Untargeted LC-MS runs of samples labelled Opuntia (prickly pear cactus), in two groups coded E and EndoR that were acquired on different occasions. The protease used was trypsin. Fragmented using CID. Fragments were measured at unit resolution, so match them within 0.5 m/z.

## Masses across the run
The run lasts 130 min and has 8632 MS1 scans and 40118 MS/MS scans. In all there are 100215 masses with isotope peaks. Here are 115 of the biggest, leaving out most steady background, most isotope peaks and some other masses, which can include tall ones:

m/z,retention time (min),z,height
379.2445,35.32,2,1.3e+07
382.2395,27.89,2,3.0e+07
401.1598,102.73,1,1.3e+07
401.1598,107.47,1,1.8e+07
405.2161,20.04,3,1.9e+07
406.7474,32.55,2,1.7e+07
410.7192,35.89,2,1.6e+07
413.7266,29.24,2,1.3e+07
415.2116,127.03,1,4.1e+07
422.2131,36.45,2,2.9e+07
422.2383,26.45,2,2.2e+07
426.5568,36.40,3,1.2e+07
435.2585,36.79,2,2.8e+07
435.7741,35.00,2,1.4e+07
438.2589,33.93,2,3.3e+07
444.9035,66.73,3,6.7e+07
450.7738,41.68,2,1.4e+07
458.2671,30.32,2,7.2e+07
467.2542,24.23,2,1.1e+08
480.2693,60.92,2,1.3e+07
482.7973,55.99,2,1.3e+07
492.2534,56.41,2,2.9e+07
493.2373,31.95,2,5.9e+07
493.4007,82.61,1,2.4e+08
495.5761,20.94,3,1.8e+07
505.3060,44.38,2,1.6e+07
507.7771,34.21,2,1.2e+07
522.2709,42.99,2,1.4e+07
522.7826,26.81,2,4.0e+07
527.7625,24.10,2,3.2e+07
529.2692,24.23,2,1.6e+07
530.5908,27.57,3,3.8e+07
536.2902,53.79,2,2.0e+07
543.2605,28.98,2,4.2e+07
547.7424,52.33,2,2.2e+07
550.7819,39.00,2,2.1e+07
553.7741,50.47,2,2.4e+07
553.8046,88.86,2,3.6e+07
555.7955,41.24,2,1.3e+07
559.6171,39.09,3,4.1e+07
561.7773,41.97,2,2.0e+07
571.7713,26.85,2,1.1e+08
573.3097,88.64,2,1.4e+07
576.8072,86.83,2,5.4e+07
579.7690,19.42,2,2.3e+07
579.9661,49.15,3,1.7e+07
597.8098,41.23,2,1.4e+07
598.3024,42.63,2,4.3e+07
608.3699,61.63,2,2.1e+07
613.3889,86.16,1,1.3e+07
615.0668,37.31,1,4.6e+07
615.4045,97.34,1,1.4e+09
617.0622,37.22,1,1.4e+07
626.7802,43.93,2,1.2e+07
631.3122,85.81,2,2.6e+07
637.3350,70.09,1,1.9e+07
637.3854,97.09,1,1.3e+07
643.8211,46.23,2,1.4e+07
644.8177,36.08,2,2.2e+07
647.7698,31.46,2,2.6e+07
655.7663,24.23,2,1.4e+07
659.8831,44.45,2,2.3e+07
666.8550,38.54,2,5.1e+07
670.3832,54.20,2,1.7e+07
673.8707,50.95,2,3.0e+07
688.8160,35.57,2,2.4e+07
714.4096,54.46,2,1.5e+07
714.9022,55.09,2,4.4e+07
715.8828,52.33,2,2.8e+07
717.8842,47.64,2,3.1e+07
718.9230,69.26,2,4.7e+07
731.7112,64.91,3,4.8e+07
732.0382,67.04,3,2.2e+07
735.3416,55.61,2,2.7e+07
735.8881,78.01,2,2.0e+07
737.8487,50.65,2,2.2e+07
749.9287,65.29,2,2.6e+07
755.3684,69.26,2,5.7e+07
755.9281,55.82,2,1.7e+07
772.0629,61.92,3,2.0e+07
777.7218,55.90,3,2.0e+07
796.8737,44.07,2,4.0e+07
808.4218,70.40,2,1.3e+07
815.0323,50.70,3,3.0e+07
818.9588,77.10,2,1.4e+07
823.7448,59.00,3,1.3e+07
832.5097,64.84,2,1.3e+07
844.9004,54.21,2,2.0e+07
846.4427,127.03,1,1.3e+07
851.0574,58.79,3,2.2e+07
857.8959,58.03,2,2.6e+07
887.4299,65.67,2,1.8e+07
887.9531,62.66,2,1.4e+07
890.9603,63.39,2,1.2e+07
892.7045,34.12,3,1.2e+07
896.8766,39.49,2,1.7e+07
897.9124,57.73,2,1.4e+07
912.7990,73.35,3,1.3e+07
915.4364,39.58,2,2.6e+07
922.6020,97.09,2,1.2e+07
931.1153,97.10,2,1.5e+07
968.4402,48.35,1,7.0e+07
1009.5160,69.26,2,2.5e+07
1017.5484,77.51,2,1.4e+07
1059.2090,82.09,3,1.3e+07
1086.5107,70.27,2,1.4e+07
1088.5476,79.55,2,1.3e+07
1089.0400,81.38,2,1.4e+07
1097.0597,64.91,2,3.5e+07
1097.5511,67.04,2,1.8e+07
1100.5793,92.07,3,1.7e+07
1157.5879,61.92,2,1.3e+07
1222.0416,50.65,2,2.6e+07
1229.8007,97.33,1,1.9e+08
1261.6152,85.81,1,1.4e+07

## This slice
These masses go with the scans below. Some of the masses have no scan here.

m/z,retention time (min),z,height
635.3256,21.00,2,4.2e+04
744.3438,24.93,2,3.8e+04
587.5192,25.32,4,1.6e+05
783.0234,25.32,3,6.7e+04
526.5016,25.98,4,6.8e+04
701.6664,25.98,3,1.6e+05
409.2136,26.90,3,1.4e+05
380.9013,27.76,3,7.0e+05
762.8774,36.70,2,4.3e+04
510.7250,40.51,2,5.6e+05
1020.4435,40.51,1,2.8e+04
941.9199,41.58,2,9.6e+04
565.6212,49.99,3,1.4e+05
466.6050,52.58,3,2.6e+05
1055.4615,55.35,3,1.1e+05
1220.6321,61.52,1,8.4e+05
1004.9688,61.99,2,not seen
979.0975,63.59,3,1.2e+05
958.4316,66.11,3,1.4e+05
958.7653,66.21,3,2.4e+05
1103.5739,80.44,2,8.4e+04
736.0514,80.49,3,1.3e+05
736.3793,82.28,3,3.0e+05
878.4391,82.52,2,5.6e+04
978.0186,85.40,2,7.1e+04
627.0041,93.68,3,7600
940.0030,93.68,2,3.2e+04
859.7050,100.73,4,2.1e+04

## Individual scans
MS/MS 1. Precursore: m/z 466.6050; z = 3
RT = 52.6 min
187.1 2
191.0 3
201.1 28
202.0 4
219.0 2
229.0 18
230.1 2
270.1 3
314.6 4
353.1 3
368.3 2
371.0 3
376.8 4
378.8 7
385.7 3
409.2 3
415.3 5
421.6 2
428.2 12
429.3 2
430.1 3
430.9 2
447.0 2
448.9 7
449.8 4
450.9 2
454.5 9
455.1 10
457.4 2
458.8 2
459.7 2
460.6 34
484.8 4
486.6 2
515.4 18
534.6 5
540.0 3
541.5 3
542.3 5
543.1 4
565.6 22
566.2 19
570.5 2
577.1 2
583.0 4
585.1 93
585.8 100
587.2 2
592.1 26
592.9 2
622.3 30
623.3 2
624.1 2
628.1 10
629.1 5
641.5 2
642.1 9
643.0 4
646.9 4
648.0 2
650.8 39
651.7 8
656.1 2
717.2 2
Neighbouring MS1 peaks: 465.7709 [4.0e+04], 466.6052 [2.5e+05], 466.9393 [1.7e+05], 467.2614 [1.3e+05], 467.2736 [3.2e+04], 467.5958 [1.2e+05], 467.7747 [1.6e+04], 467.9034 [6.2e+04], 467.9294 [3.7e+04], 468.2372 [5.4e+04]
Shortlist:
* DLSNLVKPGDIVK	75%
Ion assignments:
- a2+, 201.1
- b2+ or y2-NH3+, 229.0
- y8++ or y12+++, 428.2
- b4+, 430.1
- parent-H2O+++, 460.6
- y11++, 585.8
- y6+, 628.1
- y6+ M+1, 629.1
- b6+ or y12++, 642.1

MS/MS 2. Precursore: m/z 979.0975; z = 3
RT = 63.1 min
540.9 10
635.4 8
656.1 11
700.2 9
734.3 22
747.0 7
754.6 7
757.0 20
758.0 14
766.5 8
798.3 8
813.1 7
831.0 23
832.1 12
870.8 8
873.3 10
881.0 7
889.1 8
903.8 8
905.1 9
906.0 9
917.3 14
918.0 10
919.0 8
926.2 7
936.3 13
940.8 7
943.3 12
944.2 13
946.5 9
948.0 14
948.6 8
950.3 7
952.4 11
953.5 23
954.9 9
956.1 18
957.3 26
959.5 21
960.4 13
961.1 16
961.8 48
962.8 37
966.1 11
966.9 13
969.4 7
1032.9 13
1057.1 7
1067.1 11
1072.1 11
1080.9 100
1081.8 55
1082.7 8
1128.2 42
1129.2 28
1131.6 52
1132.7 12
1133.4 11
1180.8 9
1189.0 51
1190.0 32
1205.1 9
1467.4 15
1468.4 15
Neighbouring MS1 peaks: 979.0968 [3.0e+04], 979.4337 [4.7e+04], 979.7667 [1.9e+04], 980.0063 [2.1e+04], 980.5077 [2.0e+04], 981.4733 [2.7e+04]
Shortlist:
* EGEGWDTPDN(+0.98)GDEVEVHYTGTLLDGTK	75%
Ion assignments:
- y16++, 889.1
- y25+++ or y17++, 917.3
- y26+++, 936.3
- b9-H2O+, 969.4
- y19++, 1032.9
- y20++, 1080.9
- y21++, 1131.6
- y22++, 1189.0

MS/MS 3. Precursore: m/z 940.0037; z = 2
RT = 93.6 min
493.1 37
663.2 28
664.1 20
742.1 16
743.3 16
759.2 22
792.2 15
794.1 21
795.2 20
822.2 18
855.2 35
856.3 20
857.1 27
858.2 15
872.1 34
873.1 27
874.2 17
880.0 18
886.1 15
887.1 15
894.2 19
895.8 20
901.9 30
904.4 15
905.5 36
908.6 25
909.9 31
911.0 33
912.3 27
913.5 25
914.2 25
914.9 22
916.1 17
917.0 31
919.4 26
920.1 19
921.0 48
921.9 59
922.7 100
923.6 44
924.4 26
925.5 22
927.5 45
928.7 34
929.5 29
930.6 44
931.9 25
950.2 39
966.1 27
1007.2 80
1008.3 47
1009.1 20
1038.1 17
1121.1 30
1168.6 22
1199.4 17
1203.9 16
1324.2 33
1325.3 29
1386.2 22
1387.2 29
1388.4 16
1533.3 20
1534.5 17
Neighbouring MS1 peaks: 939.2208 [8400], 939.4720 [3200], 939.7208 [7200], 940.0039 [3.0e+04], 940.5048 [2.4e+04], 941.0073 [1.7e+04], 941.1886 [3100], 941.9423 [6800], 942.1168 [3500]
Shortlist:
* DNVLLGFLGGTEGLFAQK	90%
Ion assignments:
- y4+, 493.1
- y6+, 663.2
- b7-NH3+, 742.1
- b7+, 759.2
- y7+, 792.2
- b8-NH3+, 855.2
- b8-NH3+ M+1, 856.3
- b8+, 872.1
- b9-NH3+, 912.3
- parent-H2O++, 930.6
- y9+, 950.2
- y10+, 1007.2
- y10+ M+1, 1008.3
- b12-NH3+, 1199.4

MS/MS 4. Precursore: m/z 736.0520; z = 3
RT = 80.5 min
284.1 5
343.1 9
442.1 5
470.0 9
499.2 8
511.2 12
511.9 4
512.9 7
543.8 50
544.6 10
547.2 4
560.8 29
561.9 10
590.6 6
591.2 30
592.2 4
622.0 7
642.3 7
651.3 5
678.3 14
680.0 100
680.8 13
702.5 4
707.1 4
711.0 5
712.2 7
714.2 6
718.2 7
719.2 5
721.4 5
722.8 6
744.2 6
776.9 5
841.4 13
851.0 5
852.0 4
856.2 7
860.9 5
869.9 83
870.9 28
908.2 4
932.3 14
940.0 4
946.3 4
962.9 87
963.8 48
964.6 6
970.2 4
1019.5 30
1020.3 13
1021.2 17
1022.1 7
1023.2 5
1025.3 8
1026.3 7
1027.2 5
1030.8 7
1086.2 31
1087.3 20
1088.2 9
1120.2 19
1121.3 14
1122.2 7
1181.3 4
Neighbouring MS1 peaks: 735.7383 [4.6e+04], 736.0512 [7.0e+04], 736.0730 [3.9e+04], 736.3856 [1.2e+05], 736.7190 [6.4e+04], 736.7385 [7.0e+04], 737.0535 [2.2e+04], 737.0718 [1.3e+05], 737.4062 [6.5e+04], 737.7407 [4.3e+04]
Shortlist:
* VYC(+57.02)PLFAIGVPGDFNGGVPVK	90%
Ion assignments:
- y3+, 343.1
- y4+, 442.1
- y5+, 499.2
- b9++, 511.2
- y11++, 543.8
- b10++, 560.8
- y14++, 678.3
- y9+ or b18++, 932.3
- b8-H2O+, 946.3
- b9+, 1021.2
- b9+ M+1, 1022.1
- y11+, 1086.2
- y11+ M+1, 1087.3
- b10+, 1120.2
- b10+ M+1, 1121.3

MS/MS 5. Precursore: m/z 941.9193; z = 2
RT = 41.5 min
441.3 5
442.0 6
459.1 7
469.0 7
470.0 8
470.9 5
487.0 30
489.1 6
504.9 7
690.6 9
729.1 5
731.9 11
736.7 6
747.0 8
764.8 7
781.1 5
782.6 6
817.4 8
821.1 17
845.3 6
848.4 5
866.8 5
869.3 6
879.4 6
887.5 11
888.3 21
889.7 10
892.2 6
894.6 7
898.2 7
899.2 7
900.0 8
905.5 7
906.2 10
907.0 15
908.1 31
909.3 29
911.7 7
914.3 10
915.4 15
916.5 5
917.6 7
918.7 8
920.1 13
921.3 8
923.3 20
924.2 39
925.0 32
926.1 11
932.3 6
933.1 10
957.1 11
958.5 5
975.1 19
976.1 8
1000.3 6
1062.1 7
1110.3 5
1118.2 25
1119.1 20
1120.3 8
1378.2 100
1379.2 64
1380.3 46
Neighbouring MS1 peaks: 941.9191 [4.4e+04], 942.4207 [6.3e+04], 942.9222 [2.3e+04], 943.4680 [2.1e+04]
Shortlist:
* C(+57.02)GTSVPYPISPNTDC(+57.02)SK	90%
Ion assignments:
- b5-H2O+, 487.0
- b5+, 504.9
- b7-H2O+, 747.0
- y14++, 782.6
- y7+, 821.1
- y8+, 908.1
- b9-H2O+, 957.1
- b9+, 975.1
- b9+ M+1, 976.1
- b10+, 1062.1
- y10+, 1118.2
- y10+ M+1, 1119.1
- y12+, 1378.2
- y12+ M+1, 1379.2

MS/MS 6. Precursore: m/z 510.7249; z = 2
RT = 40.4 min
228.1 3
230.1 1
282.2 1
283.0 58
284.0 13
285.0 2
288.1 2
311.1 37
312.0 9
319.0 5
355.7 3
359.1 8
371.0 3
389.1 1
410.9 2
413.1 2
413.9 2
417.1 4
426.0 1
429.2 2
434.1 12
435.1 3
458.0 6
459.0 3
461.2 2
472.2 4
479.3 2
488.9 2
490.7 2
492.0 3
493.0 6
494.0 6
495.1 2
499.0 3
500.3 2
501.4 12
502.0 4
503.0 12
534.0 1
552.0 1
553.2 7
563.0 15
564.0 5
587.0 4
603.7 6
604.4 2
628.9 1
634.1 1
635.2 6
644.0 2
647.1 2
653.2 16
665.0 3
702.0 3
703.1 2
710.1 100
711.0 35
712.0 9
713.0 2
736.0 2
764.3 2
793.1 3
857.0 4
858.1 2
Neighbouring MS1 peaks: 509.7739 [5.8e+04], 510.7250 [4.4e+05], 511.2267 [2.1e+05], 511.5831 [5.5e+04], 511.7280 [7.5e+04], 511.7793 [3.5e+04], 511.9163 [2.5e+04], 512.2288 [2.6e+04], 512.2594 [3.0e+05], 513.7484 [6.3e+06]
Shortlist:
* YFFEDGSR	98%
Ion assignments:
- a2+, 283.0
- b2+, 311.1
- y3+, 319.0
- y4-NH3+, 417.1
- y4+, 434.1
- y4+ M+1, 435.1
- b3+, 458.0
- parent-H2O++, 501.4
- y5+, 563.0
- y5+ M+1, 564.0
- b4+, 587.0
- b5+, 702.0
- b5+ M+1, 703.1
- y6+, 710.1
- y6+ M+1, 711.0

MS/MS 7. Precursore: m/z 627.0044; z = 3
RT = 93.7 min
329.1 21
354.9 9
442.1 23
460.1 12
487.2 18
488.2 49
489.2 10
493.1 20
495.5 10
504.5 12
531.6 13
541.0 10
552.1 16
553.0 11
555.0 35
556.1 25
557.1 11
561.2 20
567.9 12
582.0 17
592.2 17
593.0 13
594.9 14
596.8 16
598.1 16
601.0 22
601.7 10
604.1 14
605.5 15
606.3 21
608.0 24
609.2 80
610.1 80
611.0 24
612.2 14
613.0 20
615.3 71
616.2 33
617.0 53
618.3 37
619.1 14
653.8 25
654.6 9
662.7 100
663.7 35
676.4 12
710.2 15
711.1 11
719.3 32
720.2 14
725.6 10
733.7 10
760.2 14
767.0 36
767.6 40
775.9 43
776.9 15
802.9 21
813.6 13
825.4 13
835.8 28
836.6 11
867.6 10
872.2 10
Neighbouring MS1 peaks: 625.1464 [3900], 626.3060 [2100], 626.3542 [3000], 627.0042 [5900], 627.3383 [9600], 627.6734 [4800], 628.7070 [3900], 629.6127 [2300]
Shortlist:
* DNVLLGFLGGTEGLFAQK	99%
Ion assignments:
- b3+, 329.1
- b4+, 442.1
- y4+, 493.1
- y10++, 504.5
- b5+, 555.0
- y5+, 606.3
- b12++, 609.2
- y13++, 662.7
- y14++, 719.3
- b15++, 767.6
- y15++, 775.9
- b16++, 802.9
- y16++, 825.4

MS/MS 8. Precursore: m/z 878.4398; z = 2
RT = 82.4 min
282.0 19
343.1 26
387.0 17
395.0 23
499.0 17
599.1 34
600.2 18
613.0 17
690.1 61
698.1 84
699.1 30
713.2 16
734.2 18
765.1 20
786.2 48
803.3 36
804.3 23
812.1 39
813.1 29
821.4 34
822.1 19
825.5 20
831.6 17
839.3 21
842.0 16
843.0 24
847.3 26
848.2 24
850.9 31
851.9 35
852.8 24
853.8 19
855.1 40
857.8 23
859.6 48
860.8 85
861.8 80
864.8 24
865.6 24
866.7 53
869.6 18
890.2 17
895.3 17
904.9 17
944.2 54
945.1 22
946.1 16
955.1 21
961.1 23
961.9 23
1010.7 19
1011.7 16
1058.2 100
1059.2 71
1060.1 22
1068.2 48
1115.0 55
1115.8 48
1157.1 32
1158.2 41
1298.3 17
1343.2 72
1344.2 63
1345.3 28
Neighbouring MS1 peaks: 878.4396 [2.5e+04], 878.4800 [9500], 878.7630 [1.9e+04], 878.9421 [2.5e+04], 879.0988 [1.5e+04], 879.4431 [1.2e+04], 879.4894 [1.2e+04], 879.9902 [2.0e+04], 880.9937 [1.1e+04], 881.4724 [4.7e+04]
Shortlist:
* DPSIWVNPLEFDPAR	99%
Ion assignments:
- b3-H2O+, 282.0
- y3+, 343.1
- b4-H2O+, 395.0
- b5+, 599.1
- b6+, 698.1
- b6+ M+1, 699.1
- y6+, 734.2
- b7+, 812.1
- y7+, 847.3
- y8+, 944.2
- y8+ M+1, 945.1
- y9+, 1058.2
- y9+ M+1, 1059.2
- y10+, 1157.1
- b11+, 1298.3
- y11+, 1343.2
- y11+ M+1, 1344.2

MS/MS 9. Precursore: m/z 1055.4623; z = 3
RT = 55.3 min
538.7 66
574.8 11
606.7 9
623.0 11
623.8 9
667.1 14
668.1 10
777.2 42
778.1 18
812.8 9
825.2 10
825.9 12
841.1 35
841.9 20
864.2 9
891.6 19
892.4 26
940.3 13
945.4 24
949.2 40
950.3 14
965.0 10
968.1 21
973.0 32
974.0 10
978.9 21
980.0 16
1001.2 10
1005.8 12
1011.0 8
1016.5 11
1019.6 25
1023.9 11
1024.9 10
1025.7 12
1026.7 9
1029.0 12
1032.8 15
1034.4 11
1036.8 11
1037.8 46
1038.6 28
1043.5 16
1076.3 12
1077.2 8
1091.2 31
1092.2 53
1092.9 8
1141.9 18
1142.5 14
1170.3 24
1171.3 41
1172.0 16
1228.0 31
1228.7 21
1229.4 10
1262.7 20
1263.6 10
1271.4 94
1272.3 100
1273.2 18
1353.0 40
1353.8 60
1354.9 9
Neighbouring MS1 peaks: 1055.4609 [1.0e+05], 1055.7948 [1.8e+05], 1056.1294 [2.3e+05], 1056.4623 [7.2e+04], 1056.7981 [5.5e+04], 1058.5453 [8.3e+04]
Shortlist:
* DDTQYSDGTGNLDTGAGYDAAPDIDHLNPR	99%
Ion assignments:
- y9++, 538.7
- y15++, 812.8
- b7+, 825.2
- b17-H2O++, 825.9
- y16++, 841.1
- b8-H2O+ or y7+, 864.2
- y17++, 892.4
- y18++, 949.2
- y22++ or b23-H2O++, 1141.9
- y24++, 1228.0
- y25++, 1271.4
- y26++, 1353.0

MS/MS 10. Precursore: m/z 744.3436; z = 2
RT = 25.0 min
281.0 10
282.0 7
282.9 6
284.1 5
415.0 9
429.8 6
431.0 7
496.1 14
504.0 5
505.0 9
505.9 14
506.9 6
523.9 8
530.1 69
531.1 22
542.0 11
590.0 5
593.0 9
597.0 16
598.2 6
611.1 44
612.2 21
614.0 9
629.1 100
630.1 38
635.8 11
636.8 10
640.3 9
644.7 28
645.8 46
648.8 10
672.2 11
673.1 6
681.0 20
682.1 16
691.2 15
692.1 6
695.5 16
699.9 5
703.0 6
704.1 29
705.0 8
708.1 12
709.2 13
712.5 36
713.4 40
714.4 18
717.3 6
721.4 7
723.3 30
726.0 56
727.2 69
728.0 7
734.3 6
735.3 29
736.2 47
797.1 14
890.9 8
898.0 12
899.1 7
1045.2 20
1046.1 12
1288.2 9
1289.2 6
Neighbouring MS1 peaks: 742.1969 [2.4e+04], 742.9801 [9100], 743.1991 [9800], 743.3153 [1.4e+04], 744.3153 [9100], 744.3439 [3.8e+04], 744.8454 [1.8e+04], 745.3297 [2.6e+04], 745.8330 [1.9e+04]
Shortlist:
* AQSGVM(+15.99)TAETGTYR	99%
Ion assignments:
- a5+, 415.0
- y4+, 496.1
- b6+, 590.0
- y5+, 597.0
- y5+ M+1, 598.2
- y12++, 644.7
- b7+, 691.2
- b7+ M+1, 692.1
- y6-H2O+, 708.1
- y6-NH3+ or y13++, 709.2
- y6+, 726.0
- parent-H2O++, 735.3
- parent-NH3++, 736.2
- y7+, 797.1
- b9+, 890.9
- y8+, 898.0
- y8+ M+1, 899.1
- y9+, 1045.2
- y9+ M+1, 1046.1
- y12+, 1288.2
- y12+ M+1, 1289.2

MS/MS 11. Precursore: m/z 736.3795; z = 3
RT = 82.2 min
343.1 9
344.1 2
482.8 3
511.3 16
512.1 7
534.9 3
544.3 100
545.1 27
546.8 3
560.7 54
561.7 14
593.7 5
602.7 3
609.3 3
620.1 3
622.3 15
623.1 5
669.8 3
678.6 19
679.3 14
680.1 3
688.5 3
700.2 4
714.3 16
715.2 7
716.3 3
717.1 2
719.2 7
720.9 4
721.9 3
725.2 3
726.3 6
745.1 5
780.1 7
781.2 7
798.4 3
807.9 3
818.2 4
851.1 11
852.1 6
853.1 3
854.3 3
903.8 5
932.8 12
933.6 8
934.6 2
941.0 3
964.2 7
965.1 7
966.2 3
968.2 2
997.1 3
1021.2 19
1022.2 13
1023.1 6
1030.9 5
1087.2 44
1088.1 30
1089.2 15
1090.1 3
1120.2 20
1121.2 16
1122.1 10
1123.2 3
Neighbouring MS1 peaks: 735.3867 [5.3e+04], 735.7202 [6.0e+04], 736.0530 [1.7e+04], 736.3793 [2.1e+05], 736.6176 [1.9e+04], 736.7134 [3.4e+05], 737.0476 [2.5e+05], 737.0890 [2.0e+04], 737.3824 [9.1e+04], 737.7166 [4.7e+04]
Compared with scan 4, this peptide measures about 0.98 Da heavier. Recurring here: scan 4's b9+, b9++, b10+, b10++, y3+, y11++ and y14++.
Shortlist:
* VYC(+57.02)PLFAIGVPGDFN(+0.98)GGVPVK	80%
Ion assignments:
- y3+, 343.1
- b9++, 511.3
- y11++, 544.3
- b10++, 560.7
- y12++, 593.7
- y13++, 622.3
- y14++, 678.6
- y15++, 714.3
- b6+, 780.1
- y8+, 818.2
- b7+, 851.1
- b7+ M+1, 852.1
- b18++, 932.8
- b8+, 964.2
- b9+, 1021.2
- b9+ M+1, 1022.2
- y11+, 1087.2
- y11+ M+1, 1088.1
- b10+, 1120.2
- b10+ M+1, 1121.2

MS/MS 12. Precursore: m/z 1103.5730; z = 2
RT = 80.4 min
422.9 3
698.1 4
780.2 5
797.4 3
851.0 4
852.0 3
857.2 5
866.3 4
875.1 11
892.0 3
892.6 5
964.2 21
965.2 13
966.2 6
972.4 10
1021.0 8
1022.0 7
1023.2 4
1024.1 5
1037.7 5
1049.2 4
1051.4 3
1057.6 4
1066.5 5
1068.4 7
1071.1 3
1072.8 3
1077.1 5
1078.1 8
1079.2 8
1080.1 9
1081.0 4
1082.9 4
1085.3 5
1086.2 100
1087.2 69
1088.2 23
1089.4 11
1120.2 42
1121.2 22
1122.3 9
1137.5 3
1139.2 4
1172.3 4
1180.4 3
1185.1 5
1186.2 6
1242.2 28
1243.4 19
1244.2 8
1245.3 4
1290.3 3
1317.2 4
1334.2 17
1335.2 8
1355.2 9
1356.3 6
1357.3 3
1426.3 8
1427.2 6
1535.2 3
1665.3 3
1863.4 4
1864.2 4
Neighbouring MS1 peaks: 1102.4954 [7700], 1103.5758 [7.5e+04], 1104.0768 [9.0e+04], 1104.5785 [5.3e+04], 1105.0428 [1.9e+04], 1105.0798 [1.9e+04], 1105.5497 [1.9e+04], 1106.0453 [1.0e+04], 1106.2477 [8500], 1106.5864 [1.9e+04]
Same neutral mass as scan 4, at another charge and at about the same time. Recurring here: that scan's b9+, b10+ and y11+.
Shortlist:
* VYC(+57.02)PLFAIGVPGDFNGGVPVK	90%
Ion assignments:
- b3+, 422.9
- b6+, 780.2
- b7+, 851.0
- b8+, 964.2
- b8+ M+1, 965.2
- y19++, 972.4
- b9+, 1021.0
- y11+, 1086.2
- y11+ M+1, 1087.2
- b10+, 1120.2
- b10+ M+1, 1121.2
- y13+, 1242.2
- y13+ M+1, 1243.4
- y15+, 1426.3
- y15+ M+1, 1427.2
- b18+, 1863.4

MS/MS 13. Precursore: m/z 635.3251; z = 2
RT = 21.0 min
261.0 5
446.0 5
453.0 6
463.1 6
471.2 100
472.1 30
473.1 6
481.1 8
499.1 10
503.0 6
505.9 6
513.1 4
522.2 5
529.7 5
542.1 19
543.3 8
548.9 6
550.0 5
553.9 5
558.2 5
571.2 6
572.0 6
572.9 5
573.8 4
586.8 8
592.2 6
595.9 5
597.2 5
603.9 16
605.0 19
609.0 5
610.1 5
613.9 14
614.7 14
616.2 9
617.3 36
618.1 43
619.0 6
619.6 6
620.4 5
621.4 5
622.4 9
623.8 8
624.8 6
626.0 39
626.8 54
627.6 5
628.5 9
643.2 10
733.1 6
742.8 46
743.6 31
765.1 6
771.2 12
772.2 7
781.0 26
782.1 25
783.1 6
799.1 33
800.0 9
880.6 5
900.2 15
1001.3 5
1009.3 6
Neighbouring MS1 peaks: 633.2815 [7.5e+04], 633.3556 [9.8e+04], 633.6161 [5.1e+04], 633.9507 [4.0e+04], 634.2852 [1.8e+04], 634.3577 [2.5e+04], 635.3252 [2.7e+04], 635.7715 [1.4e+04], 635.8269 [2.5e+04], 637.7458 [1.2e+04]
Shortlist:
* GPNTEQTAPINK	99%
Ion assignments:
- y2+, 261.0
- y4-H2O+, 453.0
- y4+, 471.2
- y4+ M+1, 472.1
- b5-H2O+, 481.1
- b5+, 499.1
- y5+, 542.1
- y5+ M+1, 543.3
- b6-H2O+, 609.0
- b6-NH3+, 610.1
- parent-H2O++, 626.0
- y6+, 643.2
- y7+, 771.2
- y7+ M+1, 772.2
- b8+, 799.1
- b8+ M+1, 800.0
- y8+, 900.2
- y9+, 1001.3
- b10+, 1009.3

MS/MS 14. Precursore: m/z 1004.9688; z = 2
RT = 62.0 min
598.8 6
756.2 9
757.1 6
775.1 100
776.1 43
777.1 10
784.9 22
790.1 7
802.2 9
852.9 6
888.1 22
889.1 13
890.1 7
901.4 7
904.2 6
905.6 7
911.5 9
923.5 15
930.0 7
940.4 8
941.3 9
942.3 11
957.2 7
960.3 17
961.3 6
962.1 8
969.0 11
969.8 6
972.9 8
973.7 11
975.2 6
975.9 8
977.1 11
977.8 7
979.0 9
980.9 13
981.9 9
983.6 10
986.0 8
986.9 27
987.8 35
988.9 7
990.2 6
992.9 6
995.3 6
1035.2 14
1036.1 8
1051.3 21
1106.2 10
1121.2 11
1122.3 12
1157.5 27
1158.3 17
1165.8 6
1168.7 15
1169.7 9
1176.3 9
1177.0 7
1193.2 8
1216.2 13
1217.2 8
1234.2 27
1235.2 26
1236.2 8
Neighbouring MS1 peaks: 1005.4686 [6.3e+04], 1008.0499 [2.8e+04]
Shortlist:
* C(+57.02)ILADGDASAFLPGETESR	90%
Ion assignments:
- y7+, 775.1
- y7+ M+1, 776.1
- y8+, 888.1
- y8+ M+1, 889.1
- y9+, 1035.2
- y9+ M+1, 1036.1
- y10+, 1106.2
- b11+, 1121.2
- y11-NH3+, 1176.3
- y11+, 1193.2
- b12+, 1234.2

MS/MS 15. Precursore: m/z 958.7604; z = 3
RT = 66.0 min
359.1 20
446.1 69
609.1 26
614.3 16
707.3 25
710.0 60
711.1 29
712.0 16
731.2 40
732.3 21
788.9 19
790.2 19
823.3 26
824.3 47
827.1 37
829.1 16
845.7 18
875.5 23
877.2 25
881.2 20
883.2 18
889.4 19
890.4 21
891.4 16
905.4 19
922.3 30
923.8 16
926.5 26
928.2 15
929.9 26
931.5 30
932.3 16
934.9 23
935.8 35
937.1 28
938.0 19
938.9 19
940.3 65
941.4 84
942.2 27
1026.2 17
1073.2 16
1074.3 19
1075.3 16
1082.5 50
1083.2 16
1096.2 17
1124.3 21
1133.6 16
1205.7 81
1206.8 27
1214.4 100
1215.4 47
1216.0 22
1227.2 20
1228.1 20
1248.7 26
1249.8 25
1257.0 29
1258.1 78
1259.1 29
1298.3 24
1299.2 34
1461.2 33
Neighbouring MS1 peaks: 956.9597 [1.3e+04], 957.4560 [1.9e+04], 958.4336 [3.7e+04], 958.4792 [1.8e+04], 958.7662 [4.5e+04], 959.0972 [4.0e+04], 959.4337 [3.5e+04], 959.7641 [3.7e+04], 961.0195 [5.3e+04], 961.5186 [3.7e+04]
Shortlist:
* DSC(+57.02)PDKPDAQIWYN(+0.98)SC(+57.02)LLTYSPDK	60%
* DSC(+57.02)PDKPDAQIWYNSC(+57.02)LLTYSPDK isolated at M+1	5%
Ion assignments (best match):
- y3+, 359.1
- y4+, 446.1
- y5+, 609.1
- b11++, 614.3
- b12++, 707.3
- y6+, 710.0
- y6+ M+1, 711.1
- y12++, 731.2
- b13++, 788.9
- y7+, 823.3
- y13++, 824.3
- b17++, 1026.2
- b18++, 1082.5
- y9+ or b10-H2O+, 1096.2
- b19-H2O++, 1124.3
- b19++, 1133.6
- b11+, 1227.2
- b21++, 1258.1
- y11+, 1298.3
- y12+, 1461.2

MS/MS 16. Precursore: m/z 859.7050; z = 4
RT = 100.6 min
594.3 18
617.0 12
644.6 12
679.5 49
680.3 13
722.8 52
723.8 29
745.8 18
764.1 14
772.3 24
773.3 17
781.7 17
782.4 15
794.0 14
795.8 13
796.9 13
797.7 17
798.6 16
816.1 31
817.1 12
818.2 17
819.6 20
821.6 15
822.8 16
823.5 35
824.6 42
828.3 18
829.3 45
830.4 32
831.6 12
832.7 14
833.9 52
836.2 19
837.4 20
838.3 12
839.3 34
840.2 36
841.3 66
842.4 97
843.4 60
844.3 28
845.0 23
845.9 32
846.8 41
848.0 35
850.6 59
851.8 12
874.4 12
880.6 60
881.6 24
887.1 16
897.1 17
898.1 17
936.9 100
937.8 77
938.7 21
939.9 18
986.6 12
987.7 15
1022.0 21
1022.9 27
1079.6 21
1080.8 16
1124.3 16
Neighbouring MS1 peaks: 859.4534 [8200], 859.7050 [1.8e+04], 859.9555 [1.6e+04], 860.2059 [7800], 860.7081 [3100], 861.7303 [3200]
Shortlist:
* DPEQM(+15.99)QAATGTMDGIIDTVSAVHPLVPLTGLLK isolated at M+1	65%
* DPEQMQAATGTM(+15.99)DGIIDTVSAVHPLVPLTGLLK isolated at M+1	20%
Ion assignments (best match):
- y17++, 880.6
- y18++, 936.9
- y21++, 1079.6

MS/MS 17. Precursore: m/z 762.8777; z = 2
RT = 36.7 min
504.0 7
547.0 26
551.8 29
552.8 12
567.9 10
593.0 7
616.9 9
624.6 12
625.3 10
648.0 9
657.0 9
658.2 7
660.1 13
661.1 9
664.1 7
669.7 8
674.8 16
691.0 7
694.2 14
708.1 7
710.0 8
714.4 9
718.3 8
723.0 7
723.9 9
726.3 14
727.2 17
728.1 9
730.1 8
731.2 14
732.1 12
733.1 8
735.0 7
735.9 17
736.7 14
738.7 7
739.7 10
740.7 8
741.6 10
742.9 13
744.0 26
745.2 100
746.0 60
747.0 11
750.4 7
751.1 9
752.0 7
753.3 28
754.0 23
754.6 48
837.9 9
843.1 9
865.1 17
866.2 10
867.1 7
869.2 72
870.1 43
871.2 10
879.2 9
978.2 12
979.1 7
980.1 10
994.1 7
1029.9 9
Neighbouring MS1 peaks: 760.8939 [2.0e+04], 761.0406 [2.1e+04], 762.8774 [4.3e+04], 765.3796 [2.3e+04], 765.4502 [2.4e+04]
Shortlist:
* YIQAALNSANNSMK	90%
Ion assignments:
- b5+, 547.0
- y5+, 593.0
- b6+, 660.1
- y6+, 664.1
- y7+, 751.1
- parent-H2O++, 754.0
- parent-NH3++, 754.6
- y8+, 865.1
- y8+ M+1, 866.2
- y9+, 978.2
- y9+ M+1, 979.1

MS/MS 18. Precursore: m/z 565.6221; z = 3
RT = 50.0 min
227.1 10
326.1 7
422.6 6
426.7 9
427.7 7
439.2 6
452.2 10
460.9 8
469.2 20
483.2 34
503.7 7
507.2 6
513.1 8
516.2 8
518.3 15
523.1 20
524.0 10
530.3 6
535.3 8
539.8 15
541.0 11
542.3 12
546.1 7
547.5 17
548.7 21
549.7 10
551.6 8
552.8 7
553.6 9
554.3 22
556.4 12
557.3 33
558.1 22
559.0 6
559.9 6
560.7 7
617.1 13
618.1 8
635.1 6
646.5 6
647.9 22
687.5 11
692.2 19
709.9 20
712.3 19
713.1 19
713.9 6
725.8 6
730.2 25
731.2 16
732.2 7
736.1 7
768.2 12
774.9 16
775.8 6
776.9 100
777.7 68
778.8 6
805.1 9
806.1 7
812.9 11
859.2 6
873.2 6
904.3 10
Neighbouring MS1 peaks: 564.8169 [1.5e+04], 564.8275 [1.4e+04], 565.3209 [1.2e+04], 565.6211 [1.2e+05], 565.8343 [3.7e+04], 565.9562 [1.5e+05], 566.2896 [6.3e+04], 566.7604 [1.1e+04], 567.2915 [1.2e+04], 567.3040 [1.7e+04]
Shortlist:
* AAEEAHQDILNWAVK	98%
Ion assignments:
- y7++, 422.6
- b8++, 426.7
- b9++, 483.2
- b10++, 539.8
- y11++, 647.9
- y12++ or y6-H2O+, 712.3
- b14++, 774.9
- y13++, 776.9
- y14++, 812.9

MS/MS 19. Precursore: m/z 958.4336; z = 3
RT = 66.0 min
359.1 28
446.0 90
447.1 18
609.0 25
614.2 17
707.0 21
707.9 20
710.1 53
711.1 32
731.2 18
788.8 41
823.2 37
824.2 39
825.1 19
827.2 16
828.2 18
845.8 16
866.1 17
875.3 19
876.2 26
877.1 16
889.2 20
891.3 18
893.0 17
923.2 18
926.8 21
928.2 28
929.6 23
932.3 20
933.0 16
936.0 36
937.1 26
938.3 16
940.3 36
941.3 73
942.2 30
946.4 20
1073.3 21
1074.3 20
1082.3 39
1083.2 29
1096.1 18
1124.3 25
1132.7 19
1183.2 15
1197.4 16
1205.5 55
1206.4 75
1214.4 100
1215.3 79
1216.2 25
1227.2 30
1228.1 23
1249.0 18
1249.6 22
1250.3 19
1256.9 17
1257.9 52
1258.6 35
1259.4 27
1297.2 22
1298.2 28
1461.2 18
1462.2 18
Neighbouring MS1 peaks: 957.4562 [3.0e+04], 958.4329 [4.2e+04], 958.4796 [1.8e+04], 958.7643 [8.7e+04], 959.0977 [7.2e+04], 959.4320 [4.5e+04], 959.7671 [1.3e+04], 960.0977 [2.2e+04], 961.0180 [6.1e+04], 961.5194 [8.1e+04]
Shortlist:
* DSC(+57.02)PDKPDAQIWYNSC(+57.02)LLTYSPDK	90%
Ion assignments:
- y3+, 359.1
- y4+, 446.0
- y4+ M+1, 447.1
- y5+, 609.0
- b11++, 614.2
- b12++, 707.0
- y6+, 710.1
- y6+ M+1, 711.1
- y12++, 731.2
- b13++, 788.8
- y7+, 823.2
- y13++, 824.2
- b14++, 845.8
- b15++, 889.2
- b18-H2O++, 1073.3
- b18++, 1082.3
- b19++, 1132.7
- b20-H2O++, 1205.5
- b20++, 1214.4
- b21-H2O++, 1249.0
- b21++, 1257.9

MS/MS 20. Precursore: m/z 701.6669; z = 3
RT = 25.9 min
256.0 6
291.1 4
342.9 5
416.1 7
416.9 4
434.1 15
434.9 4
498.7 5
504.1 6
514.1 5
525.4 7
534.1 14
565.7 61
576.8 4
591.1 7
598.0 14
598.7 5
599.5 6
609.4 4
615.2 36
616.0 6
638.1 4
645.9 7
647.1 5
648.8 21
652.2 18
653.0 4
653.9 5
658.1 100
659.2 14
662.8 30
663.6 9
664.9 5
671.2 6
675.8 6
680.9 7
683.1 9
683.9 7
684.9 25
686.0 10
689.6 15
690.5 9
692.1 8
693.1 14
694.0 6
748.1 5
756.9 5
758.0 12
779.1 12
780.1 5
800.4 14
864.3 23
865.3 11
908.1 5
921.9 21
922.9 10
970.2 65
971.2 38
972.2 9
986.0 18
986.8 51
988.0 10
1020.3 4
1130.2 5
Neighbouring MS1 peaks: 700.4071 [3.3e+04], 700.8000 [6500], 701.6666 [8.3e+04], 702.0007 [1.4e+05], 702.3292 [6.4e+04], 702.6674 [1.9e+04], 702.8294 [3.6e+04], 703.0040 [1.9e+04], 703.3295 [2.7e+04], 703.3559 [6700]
Shortlist:
* HKDSAVQETAQESTSKDEL	99%
Ion assignments:
- b9++, 498.7
- b10++ or b15+++, 534.1
- b17+++, 615.2
- b18+++, 658.1
- b12++, 662.8
- b14++, 756.9
- b15++, 800.4
- b16++, 864.3
- b17++, 921.9
- b18++, 986.8

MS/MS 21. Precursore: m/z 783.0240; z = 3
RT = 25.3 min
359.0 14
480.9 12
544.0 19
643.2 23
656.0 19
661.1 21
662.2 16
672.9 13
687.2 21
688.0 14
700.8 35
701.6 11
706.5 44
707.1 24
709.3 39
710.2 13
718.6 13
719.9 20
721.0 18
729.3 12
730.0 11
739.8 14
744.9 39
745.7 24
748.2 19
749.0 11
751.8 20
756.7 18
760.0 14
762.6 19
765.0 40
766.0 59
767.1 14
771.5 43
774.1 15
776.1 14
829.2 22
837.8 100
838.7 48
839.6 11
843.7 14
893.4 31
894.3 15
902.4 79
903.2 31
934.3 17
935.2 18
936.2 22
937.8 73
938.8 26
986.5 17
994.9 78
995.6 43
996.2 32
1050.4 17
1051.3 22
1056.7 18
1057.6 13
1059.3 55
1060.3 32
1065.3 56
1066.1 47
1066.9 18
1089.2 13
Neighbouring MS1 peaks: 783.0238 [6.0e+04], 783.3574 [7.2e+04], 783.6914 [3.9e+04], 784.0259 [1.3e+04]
Shortlist:
* NDENAEGEDGKVEAIDEKGEAK	99%
Ion assignments:
- b3+, 359.0
- y9++, 480.9
- b5+, 544.0
- y13++, 687.2
- b14++, 730.0
- y14++, 744.9
- y16++, 837.8
- b16++, 843.7
- y17++, 902.4
- y18++, 937.8
- y19++, 994.9
- y20++, 1059.3
- b20++, 1065.3

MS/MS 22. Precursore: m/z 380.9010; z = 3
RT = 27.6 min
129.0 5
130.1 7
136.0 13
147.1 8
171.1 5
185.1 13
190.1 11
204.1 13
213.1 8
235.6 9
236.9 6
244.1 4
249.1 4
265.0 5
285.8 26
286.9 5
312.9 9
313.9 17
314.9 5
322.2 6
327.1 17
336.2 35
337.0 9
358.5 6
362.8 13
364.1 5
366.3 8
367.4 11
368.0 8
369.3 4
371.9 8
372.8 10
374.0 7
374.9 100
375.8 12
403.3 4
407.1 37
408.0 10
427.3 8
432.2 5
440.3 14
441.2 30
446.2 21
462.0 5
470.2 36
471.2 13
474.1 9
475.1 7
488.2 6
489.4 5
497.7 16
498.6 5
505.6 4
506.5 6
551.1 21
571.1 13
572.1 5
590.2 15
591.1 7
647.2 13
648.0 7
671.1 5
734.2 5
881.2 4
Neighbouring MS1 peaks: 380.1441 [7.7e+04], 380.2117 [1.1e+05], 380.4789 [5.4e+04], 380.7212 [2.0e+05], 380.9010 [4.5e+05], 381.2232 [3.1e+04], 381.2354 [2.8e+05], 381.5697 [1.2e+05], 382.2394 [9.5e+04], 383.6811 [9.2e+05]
Shortlist:
* RIHYTPLLK	99%
Ion assignments:
- imm. Y, 136.0
- y1+, 147.1
- b3++, 204.1
- y4++, 235.6
- b4++ or y5++, 285.8
- b5-H2O++, 327.1
- b5++, 336.2
- y6++, 367.4
- parent-H2O+++, 374.9
- b3+, 407.1
- b3+ M+1, 408.0
- y7-H2O++, 427.3
- b7++, 441.2
- y4+, 470.2
- y4+ M+1, 471.2
- b8++, 497.7
- y5+, 571.1
- y5+ M+1, 572.1
- b5+, 671.1
- y6+, 734.2
- b7+, 881.2

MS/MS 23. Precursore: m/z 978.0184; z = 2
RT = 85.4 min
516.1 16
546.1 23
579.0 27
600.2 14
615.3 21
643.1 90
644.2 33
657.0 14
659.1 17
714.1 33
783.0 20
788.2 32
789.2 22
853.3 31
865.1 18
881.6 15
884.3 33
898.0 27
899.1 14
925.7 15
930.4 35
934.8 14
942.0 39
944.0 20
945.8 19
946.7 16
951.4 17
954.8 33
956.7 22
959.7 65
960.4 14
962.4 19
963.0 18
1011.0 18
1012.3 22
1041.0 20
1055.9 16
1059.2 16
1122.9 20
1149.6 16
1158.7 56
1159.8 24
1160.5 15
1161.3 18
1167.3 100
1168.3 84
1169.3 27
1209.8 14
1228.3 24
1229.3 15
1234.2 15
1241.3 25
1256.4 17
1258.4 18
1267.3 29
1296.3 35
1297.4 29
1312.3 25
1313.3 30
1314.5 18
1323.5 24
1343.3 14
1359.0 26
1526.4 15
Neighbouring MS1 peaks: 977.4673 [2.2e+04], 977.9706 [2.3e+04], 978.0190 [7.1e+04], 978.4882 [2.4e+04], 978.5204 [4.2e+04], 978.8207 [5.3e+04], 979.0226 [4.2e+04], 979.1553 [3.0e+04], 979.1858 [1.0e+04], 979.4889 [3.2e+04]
Shortlist:
* LFGIDIEPADGLAPVWNK	90%
Ion assignments:
- y4+ or b5+, 546.1
- y5+, 643.1
- y5+ M+1, 644.2
- b6+, 659.1
- y6+, 714.1
- b7+, 788.2
- y8+, 884.3
- y11+, 1167.3
- y11+ M+1, 1168.3
- b12+, 1241.3
- y12+, 1296.3
- y12+ M+1, 1297.4
- b13+, 1312.3

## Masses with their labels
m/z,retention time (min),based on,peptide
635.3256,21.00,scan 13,GPNTEQTAPINK
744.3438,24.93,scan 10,AQSGVM(+15.99)TAETGTYR
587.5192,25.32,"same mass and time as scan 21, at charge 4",NDENAEGEDGKVEAIDEKGEAK
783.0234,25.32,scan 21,NDENAEGEDGKVEAIDEKGEAK
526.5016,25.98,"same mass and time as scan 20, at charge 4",HKDSAVQETAQESTSKDEL
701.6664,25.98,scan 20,HKDSAVQETAQESTSKDEL
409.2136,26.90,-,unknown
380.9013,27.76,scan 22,RIHYTPLLK
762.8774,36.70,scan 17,YIQAALNSANNSMK
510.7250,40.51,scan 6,YFFEDGSR
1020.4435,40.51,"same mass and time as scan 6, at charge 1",YFFEDGSR
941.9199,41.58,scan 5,C(+57.02)GTSVPYPISPNTDC(+57.02)SK
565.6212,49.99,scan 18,AAEEAHQDILNWAVK
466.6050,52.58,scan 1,DLSNLVKPGDIVK (uncertain)
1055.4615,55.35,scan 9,DDTQYSDGTGNLDTGAGYDAAPDIDHLNPR
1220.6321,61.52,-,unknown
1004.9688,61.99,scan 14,C(+57.02)ILADGDASAFLPGETESR
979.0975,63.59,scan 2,EGEGWDTPDN(+0.98)GDEVEVHYTGTLLDGTK (uncertain)
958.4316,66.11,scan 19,DSC(+57.02)PDKPDAQIWYNSC(+57.02)LLTYSPDK
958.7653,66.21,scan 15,DSC(+57.02)PDKPDAQIWYN(+0.98)SC(+57.02)LLTYSPDK (uncertain)
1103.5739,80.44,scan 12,VYC(+57.02)PLFAIGVPGDFNGGVPVK
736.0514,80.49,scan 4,VYC(+57.02)PLFAIGVPGDFNGGVPVK
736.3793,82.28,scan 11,VYC(+57.02)PLFAIGVPGDFN(+0.98)GGVPVK (uncertain)
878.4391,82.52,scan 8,DPSIWVNPLEFDPAR
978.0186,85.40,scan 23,LFGIDIEPADGLAPVWNK
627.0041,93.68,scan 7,DNVLLGFLGGTEGLFAQK
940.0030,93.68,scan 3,DNVLLGFLGGTEGLFAQK
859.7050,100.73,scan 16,DPEQM(+15.99)QAATGTMDGIIDTVSAVHPLVPLTGLLK isolated at M+1 (site uncertain)